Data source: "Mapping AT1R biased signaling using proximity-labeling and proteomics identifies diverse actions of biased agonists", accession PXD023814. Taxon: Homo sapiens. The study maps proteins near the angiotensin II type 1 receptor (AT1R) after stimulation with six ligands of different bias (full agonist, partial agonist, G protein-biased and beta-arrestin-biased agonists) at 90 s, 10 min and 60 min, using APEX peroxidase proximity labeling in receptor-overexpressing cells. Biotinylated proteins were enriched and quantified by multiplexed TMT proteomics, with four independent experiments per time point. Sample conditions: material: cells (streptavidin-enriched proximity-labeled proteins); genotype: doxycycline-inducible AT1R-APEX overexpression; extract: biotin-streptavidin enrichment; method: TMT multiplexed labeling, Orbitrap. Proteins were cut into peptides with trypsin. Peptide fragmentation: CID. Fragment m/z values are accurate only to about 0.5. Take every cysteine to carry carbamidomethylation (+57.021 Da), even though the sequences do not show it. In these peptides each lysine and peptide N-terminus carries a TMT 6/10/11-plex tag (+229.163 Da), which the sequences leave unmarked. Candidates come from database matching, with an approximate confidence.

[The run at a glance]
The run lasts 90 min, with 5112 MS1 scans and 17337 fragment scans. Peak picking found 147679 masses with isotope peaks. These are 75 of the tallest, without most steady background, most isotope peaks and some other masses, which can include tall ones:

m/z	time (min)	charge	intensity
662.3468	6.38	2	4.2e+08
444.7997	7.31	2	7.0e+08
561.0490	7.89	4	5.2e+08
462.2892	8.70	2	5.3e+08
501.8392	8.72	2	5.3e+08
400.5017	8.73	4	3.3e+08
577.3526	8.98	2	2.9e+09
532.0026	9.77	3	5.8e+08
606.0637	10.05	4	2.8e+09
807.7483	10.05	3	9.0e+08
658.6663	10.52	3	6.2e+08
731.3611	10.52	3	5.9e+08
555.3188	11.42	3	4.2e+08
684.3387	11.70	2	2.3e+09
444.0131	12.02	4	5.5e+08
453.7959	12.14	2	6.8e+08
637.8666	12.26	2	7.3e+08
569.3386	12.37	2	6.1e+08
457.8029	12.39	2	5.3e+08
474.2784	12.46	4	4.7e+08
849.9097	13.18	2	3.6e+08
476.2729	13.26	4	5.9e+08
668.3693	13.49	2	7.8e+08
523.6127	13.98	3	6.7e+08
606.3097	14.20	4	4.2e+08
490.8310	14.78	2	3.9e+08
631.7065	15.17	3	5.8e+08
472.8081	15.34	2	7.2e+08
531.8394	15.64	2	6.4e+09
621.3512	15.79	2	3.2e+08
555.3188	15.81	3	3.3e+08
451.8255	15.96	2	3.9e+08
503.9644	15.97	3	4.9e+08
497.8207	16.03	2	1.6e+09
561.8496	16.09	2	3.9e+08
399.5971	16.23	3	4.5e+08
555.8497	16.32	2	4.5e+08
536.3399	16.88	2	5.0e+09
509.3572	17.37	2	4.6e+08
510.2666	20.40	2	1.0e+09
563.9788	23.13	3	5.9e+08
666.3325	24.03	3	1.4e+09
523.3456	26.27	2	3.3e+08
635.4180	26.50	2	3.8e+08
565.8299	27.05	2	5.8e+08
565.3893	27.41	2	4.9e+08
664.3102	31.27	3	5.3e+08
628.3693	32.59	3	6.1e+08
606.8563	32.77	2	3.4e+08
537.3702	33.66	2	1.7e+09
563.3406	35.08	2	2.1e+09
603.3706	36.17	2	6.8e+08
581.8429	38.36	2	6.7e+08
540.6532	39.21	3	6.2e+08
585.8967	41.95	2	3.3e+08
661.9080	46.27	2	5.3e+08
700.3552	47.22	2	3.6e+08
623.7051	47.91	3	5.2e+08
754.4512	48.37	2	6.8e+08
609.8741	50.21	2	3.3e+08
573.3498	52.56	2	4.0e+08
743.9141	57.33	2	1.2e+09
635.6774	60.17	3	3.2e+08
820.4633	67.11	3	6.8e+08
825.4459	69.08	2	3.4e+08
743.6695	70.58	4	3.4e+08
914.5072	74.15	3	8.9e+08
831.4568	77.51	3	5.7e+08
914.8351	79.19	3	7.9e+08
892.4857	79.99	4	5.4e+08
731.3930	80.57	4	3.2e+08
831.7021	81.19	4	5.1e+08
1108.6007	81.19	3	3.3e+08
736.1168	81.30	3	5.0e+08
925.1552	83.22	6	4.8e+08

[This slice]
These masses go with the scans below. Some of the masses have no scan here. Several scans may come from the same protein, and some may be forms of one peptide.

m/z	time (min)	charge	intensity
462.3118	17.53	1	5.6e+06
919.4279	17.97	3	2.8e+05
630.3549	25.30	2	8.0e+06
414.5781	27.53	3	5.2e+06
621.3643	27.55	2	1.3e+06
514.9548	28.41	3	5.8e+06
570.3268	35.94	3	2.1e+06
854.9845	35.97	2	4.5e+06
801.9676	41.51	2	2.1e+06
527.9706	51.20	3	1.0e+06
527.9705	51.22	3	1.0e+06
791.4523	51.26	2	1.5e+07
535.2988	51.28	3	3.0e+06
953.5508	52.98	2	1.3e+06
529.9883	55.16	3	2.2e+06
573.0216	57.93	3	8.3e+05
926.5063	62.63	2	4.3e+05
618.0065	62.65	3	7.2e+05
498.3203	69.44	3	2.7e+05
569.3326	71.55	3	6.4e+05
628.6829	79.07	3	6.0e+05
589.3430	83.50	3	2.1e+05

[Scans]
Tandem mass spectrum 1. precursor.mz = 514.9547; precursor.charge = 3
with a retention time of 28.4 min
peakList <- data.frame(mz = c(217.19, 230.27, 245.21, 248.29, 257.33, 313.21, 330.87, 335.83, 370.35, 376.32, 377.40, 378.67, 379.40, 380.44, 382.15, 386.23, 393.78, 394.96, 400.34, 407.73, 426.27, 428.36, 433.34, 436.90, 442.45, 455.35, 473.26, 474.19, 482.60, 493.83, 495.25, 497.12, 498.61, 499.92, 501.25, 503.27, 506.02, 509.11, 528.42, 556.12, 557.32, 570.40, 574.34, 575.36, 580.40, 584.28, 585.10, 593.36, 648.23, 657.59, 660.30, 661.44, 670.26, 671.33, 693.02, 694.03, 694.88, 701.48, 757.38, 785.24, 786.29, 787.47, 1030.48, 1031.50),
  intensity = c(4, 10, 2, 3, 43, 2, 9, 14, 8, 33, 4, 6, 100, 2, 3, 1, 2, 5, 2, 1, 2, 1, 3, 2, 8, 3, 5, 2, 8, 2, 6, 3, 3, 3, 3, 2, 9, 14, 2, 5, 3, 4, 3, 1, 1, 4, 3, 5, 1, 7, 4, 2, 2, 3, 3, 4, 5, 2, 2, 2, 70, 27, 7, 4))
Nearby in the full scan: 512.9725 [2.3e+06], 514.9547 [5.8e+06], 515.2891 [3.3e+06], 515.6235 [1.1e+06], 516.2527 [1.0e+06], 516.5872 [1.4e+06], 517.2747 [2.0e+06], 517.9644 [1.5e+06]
Best candidate: PVMNDPFHK
Match probability: 0.99
Other contenders: nothing close
Ions assigned:
257.33,y2++
330.87,y3++
335.83,b4++
370.35,y4-H2O++
376.32,y1+
377.40,y1+ isotope
379.40,y4++
426.27,b2+
436.90,y5++
493.83,y6++
495.25,y2-H2O+
509.11,p-H2O+++
584.28,b8++
660.30,y3+
661.44,y3+ isotope
671.33,b4+
757.38,y4+
786.29,b5+
787.47,b5+ isotope
1030.48,b7+
1031.50,b7+ isotope

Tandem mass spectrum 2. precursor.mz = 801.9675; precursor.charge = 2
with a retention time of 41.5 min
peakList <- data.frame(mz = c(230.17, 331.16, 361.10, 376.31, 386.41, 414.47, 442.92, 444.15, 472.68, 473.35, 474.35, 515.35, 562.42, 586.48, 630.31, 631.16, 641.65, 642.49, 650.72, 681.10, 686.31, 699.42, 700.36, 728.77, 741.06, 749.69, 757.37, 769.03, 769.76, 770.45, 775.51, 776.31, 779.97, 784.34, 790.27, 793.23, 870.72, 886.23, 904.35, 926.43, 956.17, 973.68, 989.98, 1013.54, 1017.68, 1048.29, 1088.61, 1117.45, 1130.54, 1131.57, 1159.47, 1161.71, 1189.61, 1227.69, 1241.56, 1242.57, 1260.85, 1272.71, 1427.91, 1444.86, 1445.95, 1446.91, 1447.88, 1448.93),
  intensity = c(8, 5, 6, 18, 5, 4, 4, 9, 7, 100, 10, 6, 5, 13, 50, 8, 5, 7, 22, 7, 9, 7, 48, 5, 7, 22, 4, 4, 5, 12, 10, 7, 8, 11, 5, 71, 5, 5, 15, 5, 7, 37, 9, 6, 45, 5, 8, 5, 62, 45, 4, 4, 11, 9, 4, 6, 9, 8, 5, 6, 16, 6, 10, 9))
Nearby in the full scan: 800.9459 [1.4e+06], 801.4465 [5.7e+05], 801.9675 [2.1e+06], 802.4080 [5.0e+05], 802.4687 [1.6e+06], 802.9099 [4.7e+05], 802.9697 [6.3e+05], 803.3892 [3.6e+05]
Best candidate: TLADCNLLPK
Match probability: 0.99
Other contenders: nothing close
Ions assigned:
331.16,b1+
376.31,y1+
444.15,b2+
473.35,y2+
474.35,y2+ isotope
515.35,b3+
586.48,y3+
630.31,b4+
631.16,b4+ isotope
699.42,y4+
790.27,b5+
793.23,p-H2O++
904.35,b6+
973.68,y6+
1017.68,b7+
1088.61,y7+
1130.54,b8+
1131.57,b8+ isotope
1227.69,b9+
1272.71,y9+

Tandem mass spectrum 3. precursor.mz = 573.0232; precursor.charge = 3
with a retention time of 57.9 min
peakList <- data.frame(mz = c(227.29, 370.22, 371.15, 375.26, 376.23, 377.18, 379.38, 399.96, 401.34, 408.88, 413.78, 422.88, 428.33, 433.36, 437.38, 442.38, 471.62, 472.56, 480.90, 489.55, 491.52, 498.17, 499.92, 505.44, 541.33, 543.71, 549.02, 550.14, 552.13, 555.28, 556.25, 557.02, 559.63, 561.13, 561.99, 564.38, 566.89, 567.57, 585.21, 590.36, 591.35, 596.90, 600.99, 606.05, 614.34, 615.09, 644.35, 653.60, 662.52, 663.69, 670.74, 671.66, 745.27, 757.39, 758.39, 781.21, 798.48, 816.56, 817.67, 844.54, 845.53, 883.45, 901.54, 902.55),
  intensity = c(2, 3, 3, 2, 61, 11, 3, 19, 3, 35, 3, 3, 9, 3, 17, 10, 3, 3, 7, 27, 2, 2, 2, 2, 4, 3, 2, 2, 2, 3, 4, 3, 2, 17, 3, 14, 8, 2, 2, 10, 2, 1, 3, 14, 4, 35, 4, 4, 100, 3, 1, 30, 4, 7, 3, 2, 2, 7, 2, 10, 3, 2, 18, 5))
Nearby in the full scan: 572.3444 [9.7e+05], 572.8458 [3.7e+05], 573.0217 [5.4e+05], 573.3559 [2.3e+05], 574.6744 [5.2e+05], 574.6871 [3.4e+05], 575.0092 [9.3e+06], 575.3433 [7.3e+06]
Best candidate: SLLTLSGPETLK
Match probability: 0.99
Other contenders: nothing close
Ions assigned:
376.23,y1+
377.18,y1+ isotope
408.88,y5++
413.78,b6-H2O++
422.88,b6++
428.33,y6-H2O++
437.38,y6++
442.38,b7-H2O++
480.90,y7++
564.38,b9++
590.36,y3+
591.35,y3+ isotope
606.05,b10-H2O++
615.09,b10++
662.52,b11-H2O++
671.66,b11++
757.39,b5+
758.39,b5+ isotope
798.48,y5-H2O+
816.56,y5+
817.67,y5+ isotope
844.54,b6+
845.53,b6+ isotope
901.54,b7+
902.55,b7+ isotope

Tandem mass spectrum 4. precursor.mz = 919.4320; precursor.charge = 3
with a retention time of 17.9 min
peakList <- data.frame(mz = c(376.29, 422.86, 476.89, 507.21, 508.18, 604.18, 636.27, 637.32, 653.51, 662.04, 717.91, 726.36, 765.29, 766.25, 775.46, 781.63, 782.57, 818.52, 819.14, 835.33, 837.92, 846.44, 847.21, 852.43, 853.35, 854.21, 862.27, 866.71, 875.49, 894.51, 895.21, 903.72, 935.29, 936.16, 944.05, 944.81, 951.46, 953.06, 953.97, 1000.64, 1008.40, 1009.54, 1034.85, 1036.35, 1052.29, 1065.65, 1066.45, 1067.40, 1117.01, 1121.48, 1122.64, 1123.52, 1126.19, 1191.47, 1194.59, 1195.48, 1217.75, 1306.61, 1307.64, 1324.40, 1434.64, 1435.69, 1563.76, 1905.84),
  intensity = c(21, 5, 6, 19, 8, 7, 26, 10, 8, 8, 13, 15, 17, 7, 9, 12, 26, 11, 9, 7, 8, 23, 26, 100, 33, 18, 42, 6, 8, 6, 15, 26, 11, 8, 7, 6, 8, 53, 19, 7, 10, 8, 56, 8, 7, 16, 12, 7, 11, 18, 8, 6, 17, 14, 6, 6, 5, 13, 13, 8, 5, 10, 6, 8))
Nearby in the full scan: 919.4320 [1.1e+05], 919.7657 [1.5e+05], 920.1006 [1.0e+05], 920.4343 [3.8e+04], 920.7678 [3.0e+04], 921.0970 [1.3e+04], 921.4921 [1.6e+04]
Best candidate: AGDMGNCVSGQQQEGGVSEEMK
Match probability: 0.99
Other contenders: nothing close
Ions assigned:
376.29,y1+
507.21,y2+
508.18,y2+ isotope
604.18,b4+
636.27,y3+
637.32,y3+ isotope
662.04,y10++
717.91,b12++
765.29,y4+
766.25,y4+ isotope
775.46,b6+
818.52,y13++
835.33,y5-NH3+
846.44,b14++
852.43,y5+
853.35,y5+ isotope
862.27,y14++
894.51,b16-H2O++
903.72,b16++
935.29,b7+
936.16,b7+ isotope
944.05,b17-H2O++
951.46,y6+
953.06,b17++
1008.40,y7+
1009.54,y7+ isotope
1065.65,y8+
1121.48,b9+
1122.64,b9+ isotope
1194.59,y9+
1306.61,b11+
1307.64,b11+ isotope
1434.64,b12+

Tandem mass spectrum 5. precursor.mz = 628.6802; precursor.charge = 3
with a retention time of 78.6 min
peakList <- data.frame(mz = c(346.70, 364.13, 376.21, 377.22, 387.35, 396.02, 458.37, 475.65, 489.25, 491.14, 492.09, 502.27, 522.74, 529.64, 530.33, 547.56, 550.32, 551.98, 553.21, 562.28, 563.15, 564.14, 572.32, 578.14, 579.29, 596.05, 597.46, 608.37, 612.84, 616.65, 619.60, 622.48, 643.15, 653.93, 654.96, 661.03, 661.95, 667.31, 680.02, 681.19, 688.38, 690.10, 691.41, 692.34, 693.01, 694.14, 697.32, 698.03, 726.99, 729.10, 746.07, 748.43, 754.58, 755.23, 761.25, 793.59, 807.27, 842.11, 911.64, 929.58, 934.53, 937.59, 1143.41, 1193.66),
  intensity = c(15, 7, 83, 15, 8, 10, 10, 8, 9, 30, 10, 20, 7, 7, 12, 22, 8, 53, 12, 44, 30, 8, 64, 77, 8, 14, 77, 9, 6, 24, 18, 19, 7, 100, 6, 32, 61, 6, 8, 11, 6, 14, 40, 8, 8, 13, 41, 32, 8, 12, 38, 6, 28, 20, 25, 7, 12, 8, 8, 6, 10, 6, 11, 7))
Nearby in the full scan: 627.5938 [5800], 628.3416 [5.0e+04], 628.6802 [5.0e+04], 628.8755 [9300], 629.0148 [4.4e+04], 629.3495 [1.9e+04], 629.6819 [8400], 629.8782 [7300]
Best candidate: YILEWCVLSDK
Match probability: 0.99
Other contenders: nothing close
Ions assigned:
376.21,y1+
377.22,y1+ isotope
396.02,y5++
475.65,y6++
491.14,y2+
492.09,y2+ isotope
578.14,y3+
579.29,y3+ isotope
597.46,b7++
653.93,b8++
688.38,b9-H2O++
690.10,y9++
691.41,y4+
692.34,y4+ isotope
697.32,b9++
746.07,b10-H2O++ or y10++
748.43,b4+
755.23,b10++
934.53,b5+
1193.66,b7+

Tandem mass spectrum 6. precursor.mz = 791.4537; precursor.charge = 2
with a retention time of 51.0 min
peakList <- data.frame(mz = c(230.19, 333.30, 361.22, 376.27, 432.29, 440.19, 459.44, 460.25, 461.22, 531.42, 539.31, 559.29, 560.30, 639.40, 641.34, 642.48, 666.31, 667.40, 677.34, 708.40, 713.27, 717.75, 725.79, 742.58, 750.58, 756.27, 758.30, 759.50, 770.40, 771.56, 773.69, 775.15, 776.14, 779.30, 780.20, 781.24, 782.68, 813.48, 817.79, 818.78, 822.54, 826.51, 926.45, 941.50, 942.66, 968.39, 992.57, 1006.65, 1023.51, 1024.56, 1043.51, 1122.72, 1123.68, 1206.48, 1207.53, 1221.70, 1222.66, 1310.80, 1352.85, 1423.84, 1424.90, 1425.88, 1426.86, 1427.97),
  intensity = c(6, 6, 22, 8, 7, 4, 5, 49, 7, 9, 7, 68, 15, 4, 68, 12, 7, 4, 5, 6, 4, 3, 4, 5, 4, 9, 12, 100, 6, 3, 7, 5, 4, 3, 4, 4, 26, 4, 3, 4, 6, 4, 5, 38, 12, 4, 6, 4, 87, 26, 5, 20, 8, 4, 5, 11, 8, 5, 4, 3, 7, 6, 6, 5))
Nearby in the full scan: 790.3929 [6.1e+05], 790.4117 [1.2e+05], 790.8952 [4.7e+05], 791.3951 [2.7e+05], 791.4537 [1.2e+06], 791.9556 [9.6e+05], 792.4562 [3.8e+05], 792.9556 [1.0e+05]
Best candidate: MVVPGLDGAQIPR
Match probability: 0.99
Other contenders: nothing close
Ions assigned:
333.30,a1+
361.22,b1+
432.29,a2+
460.25,b2+
461.22,b2+ isotope
531.42,a3+
559.29,b3+
560.30,b3+ isotope
641.34,y6+
642.48,y6+ isotope
713.27,b5+
756.27,y7+
782.68,p-H2O++
826.51,b6+
926.45,y9+
941.50,b7+
942.66,b7+ isotope
1023.51,y10+
1024.56,y10+ isotope
1122.72,y11+
1123.68,y11+ isotope
1221.70,y12+
1222.66,y12+ isotope
1310.80,b11+

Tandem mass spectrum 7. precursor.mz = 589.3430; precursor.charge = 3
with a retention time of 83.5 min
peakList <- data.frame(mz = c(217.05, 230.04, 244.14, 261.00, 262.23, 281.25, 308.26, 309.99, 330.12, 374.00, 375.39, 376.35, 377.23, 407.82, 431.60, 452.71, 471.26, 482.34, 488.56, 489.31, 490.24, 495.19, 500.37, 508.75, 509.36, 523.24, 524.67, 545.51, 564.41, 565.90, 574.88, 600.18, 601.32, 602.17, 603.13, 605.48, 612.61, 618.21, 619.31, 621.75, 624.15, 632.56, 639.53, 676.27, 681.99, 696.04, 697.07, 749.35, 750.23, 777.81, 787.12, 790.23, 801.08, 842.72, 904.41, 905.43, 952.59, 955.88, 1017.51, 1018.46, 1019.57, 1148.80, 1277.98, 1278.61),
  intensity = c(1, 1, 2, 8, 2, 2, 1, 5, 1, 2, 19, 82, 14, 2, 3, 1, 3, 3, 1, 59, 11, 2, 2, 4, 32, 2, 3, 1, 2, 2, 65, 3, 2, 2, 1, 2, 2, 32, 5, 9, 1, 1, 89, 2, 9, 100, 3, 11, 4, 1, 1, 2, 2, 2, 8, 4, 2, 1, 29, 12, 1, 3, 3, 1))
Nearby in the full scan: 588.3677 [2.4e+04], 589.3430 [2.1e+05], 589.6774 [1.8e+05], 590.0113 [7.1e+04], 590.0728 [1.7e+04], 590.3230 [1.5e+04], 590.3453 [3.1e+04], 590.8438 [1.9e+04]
Best candidate: IEGFLDIMEIK
Match probability: 0.99
Other contenders: nothing close
Ions assigned:
375.39,y4++
376.35,y1+
377.23,y1+ isotope
431.60,y5++
471.26,y2-H2O+
489.31,y2+
490.24,y2+ isotope
509.36,b7++
565.90,b8-H2O++
574.88,b8++
618.21,y3+
639.53,b9++
676.27,b4+
696.04,b10++
749.35,y4+
750.23,y4+ isotope
904.41,b6+
905.43,b6+ isotope
1017.51,b7+
1018.46,b7+ isotope

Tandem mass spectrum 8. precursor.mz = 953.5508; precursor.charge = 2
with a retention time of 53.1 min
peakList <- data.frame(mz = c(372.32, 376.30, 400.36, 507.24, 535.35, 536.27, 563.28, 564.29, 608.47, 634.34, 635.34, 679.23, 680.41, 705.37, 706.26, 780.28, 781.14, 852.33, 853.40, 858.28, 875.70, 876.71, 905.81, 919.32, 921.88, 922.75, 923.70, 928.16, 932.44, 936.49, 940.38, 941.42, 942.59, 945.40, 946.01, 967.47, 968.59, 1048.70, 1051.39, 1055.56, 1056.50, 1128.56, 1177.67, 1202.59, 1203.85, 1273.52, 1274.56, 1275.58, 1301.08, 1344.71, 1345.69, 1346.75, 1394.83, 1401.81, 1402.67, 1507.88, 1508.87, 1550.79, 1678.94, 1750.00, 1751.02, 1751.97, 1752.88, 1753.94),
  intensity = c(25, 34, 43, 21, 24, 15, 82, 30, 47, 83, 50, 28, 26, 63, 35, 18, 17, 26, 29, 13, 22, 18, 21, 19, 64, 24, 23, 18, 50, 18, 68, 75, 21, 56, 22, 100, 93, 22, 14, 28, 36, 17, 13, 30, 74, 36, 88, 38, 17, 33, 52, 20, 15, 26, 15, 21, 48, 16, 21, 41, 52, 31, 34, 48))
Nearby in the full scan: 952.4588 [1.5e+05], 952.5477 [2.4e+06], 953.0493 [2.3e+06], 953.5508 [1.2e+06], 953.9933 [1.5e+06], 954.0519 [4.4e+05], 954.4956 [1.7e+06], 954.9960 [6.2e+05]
Best candidate: unidentified

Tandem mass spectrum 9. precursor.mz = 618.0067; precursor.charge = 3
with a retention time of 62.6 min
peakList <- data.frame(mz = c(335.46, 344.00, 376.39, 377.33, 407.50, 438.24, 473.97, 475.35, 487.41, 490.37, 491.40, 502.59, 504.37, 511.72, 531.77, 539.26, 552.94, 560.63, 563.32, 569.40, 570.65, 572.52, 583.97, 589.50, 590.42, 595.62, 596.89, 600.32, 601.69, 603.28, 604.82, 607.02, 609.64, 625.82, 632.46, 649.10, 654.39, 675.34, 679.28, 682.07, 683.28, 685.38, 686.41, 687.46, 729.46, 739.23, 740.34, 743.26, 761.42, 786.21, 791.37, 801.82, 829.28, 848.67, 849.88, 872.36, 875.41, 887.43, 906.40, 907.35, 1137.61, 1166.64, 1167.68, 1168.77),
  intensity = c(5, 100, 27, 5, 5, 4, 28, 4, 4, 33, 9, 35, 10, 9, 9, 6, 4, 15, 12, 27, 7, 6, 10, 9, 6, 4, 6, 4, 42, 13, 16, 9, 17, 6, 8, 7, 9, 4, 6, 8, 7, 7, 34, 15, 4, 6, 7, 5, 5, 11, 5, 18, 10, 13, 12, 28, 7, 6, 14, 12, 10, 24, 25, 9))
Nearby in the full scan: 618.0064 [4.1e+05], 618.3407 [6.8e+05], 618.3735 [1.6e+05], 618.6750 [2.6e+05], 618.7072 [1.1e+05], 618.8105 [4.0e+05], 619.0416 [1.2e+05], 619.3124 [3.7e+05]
Best candidate: WEFVDPYPVNK
Match probability: 0.99
Other contenders: nothing close
Ions assigned:
344.00,y4++
376.39,y1+
377.33,y1+ isotope
473.97,y6++
490.37,y2+
491.40,y2+ isotope
502.59,b6++
531.77,y7++
583.97,b7++
589.50,y3+
632.46,b8++
654.39,y9++
682.07,b9++
686.41,y4+
687.46,y4+ isotope
791.37,b4+
906.40,b5+
1166.64,b7+

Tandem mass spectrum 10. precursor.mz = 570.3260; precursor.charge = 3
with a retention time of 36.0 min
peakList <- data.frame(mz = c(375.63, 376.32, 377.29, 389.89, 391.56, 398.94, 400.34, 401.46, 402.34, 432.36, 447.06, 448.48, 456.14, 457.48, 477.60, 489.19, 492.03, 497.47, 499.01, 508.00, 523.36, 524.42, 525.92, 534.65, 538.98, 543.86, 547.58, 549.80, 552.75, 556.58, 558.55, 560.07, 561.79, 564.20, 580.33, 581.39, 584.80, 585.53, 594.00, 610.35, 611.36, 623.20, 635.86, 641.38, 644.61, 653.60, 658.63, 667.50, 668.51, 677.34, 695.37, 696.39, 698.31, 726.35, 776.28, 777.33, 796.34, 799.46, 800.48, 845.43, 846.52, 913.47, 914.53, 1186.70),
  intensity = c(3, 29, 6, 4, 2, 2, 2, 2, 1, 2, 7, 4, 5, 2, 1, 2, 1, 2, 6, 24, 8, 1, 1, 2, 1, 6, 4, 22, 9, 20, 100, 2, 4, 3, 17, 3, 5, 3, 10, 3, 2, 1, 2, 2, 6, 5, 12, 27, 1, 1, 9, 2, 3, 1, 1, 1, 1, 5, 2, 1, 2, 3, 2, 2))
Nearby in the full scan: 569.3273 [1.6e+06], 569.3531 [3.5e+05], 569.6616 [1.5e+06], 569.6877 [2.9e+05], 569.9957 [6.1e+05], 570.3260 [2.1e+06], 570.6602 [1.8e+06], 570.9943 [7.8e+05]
Best candidate: ILNAGTNTDGFK
Match probability: 0.99
Other contenders: nothing close
Ions assigned:
376.32,y1+
377.29,y1+ isotope
457.48,b7++
508.00,b8++
523.36,y2+
524.42,y2+ isotope
556.58,b9-H2O++
580.33,y3+
581.39,y3+ isotope
584.80,b10-H2O++
594.00,b10++
641.38,b4+
658.63,b11-H2O++
667.50,b11++
695.37,y4+
696.39,y4+ isotope
698.31,b5+
799.46,b6+
800.48,b6+ isotope
913.47,b7+
914.53,b7+ isotope

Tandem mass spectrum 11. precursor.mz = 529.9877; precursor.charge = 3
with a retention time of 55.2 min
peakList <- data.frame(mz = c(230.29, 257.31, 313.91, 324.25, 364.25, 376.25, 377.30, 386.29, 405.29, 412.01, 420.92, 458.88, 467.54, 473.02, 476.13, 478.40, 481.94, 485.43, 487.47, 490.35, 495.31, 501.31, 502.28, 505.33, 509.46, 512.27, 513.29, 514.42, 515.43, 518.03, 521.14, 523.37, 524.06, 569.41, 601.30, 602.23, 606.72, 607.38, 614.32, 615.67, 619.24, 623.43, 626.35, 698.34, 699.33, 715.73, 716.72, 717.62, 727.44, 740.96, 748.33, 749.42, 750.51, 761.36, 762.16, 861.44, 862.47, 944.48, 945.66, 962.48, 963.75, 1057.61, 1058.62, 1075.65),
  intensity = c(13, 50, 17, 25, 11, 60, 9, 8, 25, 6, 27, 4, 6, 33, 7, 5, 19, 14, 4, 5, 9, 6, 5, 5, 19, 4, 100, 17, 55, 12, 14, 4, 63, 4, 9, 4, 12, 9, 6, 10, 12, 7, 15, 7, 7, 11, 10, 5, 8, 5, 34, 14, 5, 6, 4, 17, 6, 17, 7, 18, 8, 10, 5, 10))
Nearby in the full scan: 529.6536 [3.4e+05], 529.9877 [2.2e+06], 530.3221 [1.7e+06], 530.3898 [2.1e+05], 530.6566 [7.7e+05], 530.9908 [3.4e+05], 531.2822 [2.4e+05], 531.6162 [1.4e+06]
Best candidate: IFEELTLHK
Match probability: 0.99
Other contenders: nothing close
Ions assigned:
257.31,y2++
313.91,y3++
364.25,y4++
376.25,y1+
377.30,y1+ isotope
420.92,y5++
473.02,b6-H2O++
481.94,b6++
485.43,y6++
490.35,b2+
495.31,y2-H2O+
513.29,y2+
514.42,y2+ isotope
524.06,p-H2O+++
601.30,b3-H2O+
602.23,b3-H2O+ isotope
606.72,b8++
614.32,y8-H2O++
619.24,b3+
623.43,y8++
626.35,y3+
727.44,y4+
748.33,b4+
749.42,b4+ isotope
861.44,b5+
862.47,b5+ isotope
944.48,b6-H2O+
945.66,b6-H2O+ isotope
962.48,b6+
1075.65,b7+

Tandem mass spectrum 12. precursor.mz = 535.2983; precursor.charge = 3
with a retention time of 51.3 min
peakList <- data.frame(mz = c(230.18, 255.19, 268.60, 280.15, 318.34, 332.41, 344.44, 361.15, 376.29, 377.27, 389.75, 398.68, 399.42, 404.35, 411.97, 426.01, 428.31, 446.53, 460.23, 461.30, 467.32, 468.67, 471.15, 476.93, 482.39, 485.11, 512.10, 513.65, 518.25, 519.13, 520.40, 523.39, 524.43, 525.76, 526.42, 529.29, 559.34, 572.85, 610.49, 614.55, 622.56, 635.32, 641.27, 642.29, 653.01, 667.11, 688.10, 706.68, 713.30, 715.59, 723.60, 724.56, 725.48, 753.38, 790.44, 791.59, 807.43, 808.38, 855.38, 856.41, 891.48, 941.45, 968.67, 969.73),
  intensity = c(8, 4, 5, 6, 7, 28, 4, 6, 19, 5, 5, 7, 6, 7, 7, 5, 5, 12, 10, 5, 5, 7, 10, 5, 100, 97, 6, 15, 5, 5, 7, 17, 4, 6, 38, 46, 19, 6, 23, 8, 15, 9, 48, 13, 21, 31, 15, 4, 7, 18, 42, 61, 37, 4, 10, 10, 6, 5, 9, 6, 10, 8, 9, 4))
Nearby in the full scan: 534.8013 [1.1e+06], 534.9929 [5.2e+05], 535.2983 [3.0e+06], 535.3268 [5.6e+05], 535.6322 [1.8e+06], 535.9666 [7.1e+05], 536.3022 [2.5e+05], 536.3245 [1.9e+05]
Compared with scan 6, this peptide measures about 21.98 Da heavier. Recurring here: scan 6's b1+, b2+, b3+ and y6+.
Best candidate: MVVPGLDGAQIPR + a sodium ion in place of a proton (+21.982 Da) (site open)
Match probability: 0.90
Other contenders: nothing close
Ions assigned:
361.15,b1+
389.75,y7++
446.53,y8++
460.23,b2+
482.39,b7++
523.39,y10++
529.29,p-H2O+++
559.34,b3+
572.85,y11++
610.49,b10++
622.56,y12++
641.27,y6+
642.29,y6+ isotope
667.11,b11++
715.59,b12++
891.48,y8+

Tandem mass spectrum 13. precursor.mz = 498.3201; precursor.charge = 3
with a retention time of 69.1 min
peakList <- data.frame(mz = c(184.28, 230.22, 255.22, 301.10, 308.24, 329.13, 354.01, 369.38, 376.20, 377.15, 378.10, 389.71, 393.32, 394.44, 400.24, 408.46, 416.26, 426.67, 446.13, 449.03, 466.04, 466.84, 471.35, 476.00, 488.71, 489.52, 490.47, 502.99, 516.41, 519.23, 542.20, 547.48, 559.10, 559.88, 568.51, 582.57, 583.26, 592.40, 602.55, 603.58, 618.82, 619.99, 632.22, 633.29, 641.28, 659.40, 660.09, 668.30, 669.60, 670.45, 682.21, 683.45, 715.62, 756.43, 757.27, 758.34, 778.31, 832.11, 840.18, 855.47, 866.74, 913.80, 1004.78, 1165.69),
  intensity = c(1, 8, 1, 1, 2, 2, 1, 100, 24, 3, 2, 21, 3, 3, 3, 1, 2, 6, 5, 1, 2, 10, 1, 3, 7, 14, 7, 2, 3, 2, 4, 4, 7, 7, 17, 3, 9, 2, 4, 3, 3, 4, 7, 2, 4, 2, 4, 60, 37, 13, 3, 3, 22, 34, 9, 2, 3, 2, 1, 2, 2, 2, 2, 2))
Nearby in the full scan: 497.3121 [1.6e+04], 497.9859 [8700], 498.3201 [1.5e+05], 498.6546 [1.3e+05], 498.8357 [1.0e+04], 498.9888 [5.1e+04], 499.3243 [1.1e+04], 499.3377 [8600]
Best candidate: VAAAVDLIIK with a sodium ion in place of a proton (+21.982 Da); the site is not settled
Match probability: 0.90
Other contenders: nothing close
Ions assigned:
329.13,b1+
376.20,y1+
377.15,y1+ isotope
389.71,b6++
400.24,b2+
489.52,y2+
542.20,b4+
547.48,y8++
583.26,y9++
602.55,y3+
641.28,b5+
715.62,y4+
778.31,b6+

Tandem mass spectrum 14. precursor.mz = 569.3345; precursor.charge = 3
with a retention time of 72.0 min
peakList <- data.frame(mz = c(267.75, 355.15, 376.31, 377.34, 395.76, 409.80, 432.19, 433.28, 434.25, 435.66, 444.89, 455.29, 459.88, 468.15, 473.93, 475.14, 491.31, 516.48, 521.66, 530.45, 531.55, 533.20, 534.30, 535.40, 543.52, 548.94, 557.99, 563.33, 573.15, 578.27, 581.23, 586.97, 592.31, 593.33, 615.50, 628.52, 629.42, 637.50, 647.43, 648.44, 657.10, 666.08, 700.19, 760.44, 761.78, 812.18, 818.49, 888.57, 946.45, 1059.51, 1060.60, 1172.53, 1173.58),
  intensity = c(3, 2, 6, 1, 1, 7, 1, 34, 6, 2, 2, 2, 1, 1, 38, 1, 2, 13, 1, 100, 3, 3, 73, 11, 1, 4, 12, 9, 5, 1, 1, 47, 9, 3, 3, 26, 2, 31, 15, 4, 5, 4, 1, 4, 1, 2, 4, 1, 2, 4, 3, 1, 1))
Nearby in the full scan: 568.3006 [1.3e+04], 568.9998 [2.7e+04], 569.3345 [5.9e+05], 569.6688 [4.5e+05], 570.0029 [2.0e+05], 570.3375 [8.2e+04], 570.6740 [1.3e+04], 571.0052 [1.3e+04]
Best candidate: FGVNIEGVREK
Match probability: 0.85
Other contenders: nothing close
Ions assigned:
376.31,y1+
473.93,y6++ or b7++
530.45,y7++
533.20,b3+
563.33,p-H2O+++
592.31,b9-H2O++
628.52,y9-NH3++
647.43,b4+
648.44,b4+ isotope
666.08,b10++
1059.51,y7+
1060.60,y7+ isotope

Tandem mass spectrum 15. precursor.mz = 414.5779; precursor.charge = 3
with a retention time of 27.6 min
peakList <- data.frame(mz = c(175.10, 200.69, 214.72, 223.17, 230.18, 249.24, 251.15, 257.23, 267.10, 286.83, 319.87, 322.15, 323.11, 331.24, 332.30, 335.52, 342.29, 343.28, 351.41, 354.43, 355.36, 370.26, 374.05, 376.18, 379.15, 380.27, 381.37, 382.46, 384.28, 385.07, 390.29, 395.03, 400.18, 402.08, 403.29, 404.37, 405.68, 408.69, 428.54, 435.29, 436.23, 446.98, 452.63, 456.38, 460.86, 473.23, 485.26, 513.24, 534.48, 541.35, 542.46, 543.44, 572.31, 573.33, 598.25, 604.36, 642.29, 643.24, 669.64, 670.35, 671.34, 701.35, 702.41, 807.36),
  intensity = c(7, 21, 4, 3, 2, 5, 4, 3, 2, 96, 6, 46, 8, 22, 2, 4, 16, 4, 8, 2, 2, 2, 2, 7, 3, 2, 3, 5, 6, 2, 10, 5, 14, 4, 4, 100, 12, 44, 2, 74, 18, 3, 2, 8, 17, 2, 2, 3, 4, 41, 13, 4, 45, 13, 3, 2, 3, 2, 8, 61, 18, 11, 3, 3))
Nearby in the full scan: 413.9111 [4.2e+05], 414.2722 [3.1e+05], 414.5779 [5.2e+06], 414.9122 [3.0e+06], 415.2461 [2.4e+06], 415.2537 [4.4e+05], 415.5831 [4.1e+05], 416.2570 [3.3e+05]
Best candidate: TPLEHIFR
Match probability: 0.99
Other contenders: nothing close
Ions assigned:
175.10,y1+
286.83,y4++
322.15,y2+
331.24,b1+
342.29,y5-H2O++
351.41,y5++
400.18,a2+
404.37,b5++
408.69,p-H2O+++
435.29,y3+
436.23,y3+ isotope
456.38,y7++
460.86,b6++
534.48,b7++
541.35,b3+
542.46,b3+ isotope
572.31,y4+
573.33,y4+ isotope
670.35,b4+
671.34,b4+ isotope
701.35,y5+
702.41,y5+ isotope
807.36,b5+

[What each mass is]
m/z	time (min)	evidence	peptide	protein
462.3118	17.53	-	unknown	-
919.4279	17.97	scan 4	AGDMGNCVSGQQQEGGVSEEMK	RFTN1
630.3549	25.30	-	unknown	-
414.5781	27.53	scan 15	TPLEHIFR	RFTN1
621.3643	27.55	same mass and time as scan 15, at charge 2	TPLEHIFR	RFTN1
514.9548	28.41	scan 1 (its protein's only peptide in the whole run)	PVMNDPFHK	ERICH5 (rests on one peptide)
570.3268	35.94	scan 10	ILNAGTNTDGFK	FASN
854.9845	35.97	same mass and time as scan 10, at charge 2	ILNAGTNTDGFK	FASN
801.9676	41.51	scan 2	TLADCNLLPK	CLIC4 (or a close relative)
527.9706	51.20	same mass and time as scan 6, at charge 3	MVVPGLDGAQIPR	FASN
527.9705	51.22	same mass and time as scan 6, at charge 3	MVVPGLDGAQIPR	FASN
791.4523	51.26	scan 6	MVVPGLDGAQIPR	FASN
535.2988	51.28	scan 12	MVVPGLDGAQIPR plus a sodium ion in place of a proton (+21.982 Da), site not determined	FASN
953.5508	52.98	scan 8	unknown	-
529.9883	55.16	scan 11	IFEELTLHK	KEAP1
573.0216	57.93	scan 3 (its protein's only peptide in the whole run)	SLLTLSGPETLK	FRMPD4 (rests on one peptide)
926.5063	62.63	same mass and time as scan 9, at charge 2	WEFVDPYPVNK	KLHL15
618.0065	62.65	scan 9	WEFVDPYPVNK	KLHL15
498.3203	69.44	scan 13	VAAAVDLIIK with a sodium ion in place of a proton (+21.982 Da) (unlocalised)	FASN
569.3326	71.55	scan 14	FGVNIEGVREK	KLHL15
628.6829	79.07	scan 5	YILEWCVLSDK	IL6ST
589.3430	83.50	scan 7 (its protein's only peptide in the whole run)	IEGFLDIMEIK	PLCG2 (rests on one peptide)

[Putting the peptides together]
- Scans 4 and 15: 2 peptides of Raftlin (RFTN1, Q14699). These scans cover residues 95-102 and 488-509 of its 578 residues.
- Scans 6, 10, 12 and 13: 3 peptides of Fatty acid synthase (FASN, P49327). These scans cover residues 246-257, 1159-1171 and 2397-2406 of its 2511 residues.
- Scans 9 and 14: 2 peptides of Kelch-like protein 15 (KLHL15, Q96M94). These scans cover residues 143-153 and 406-416 of its 604 residues.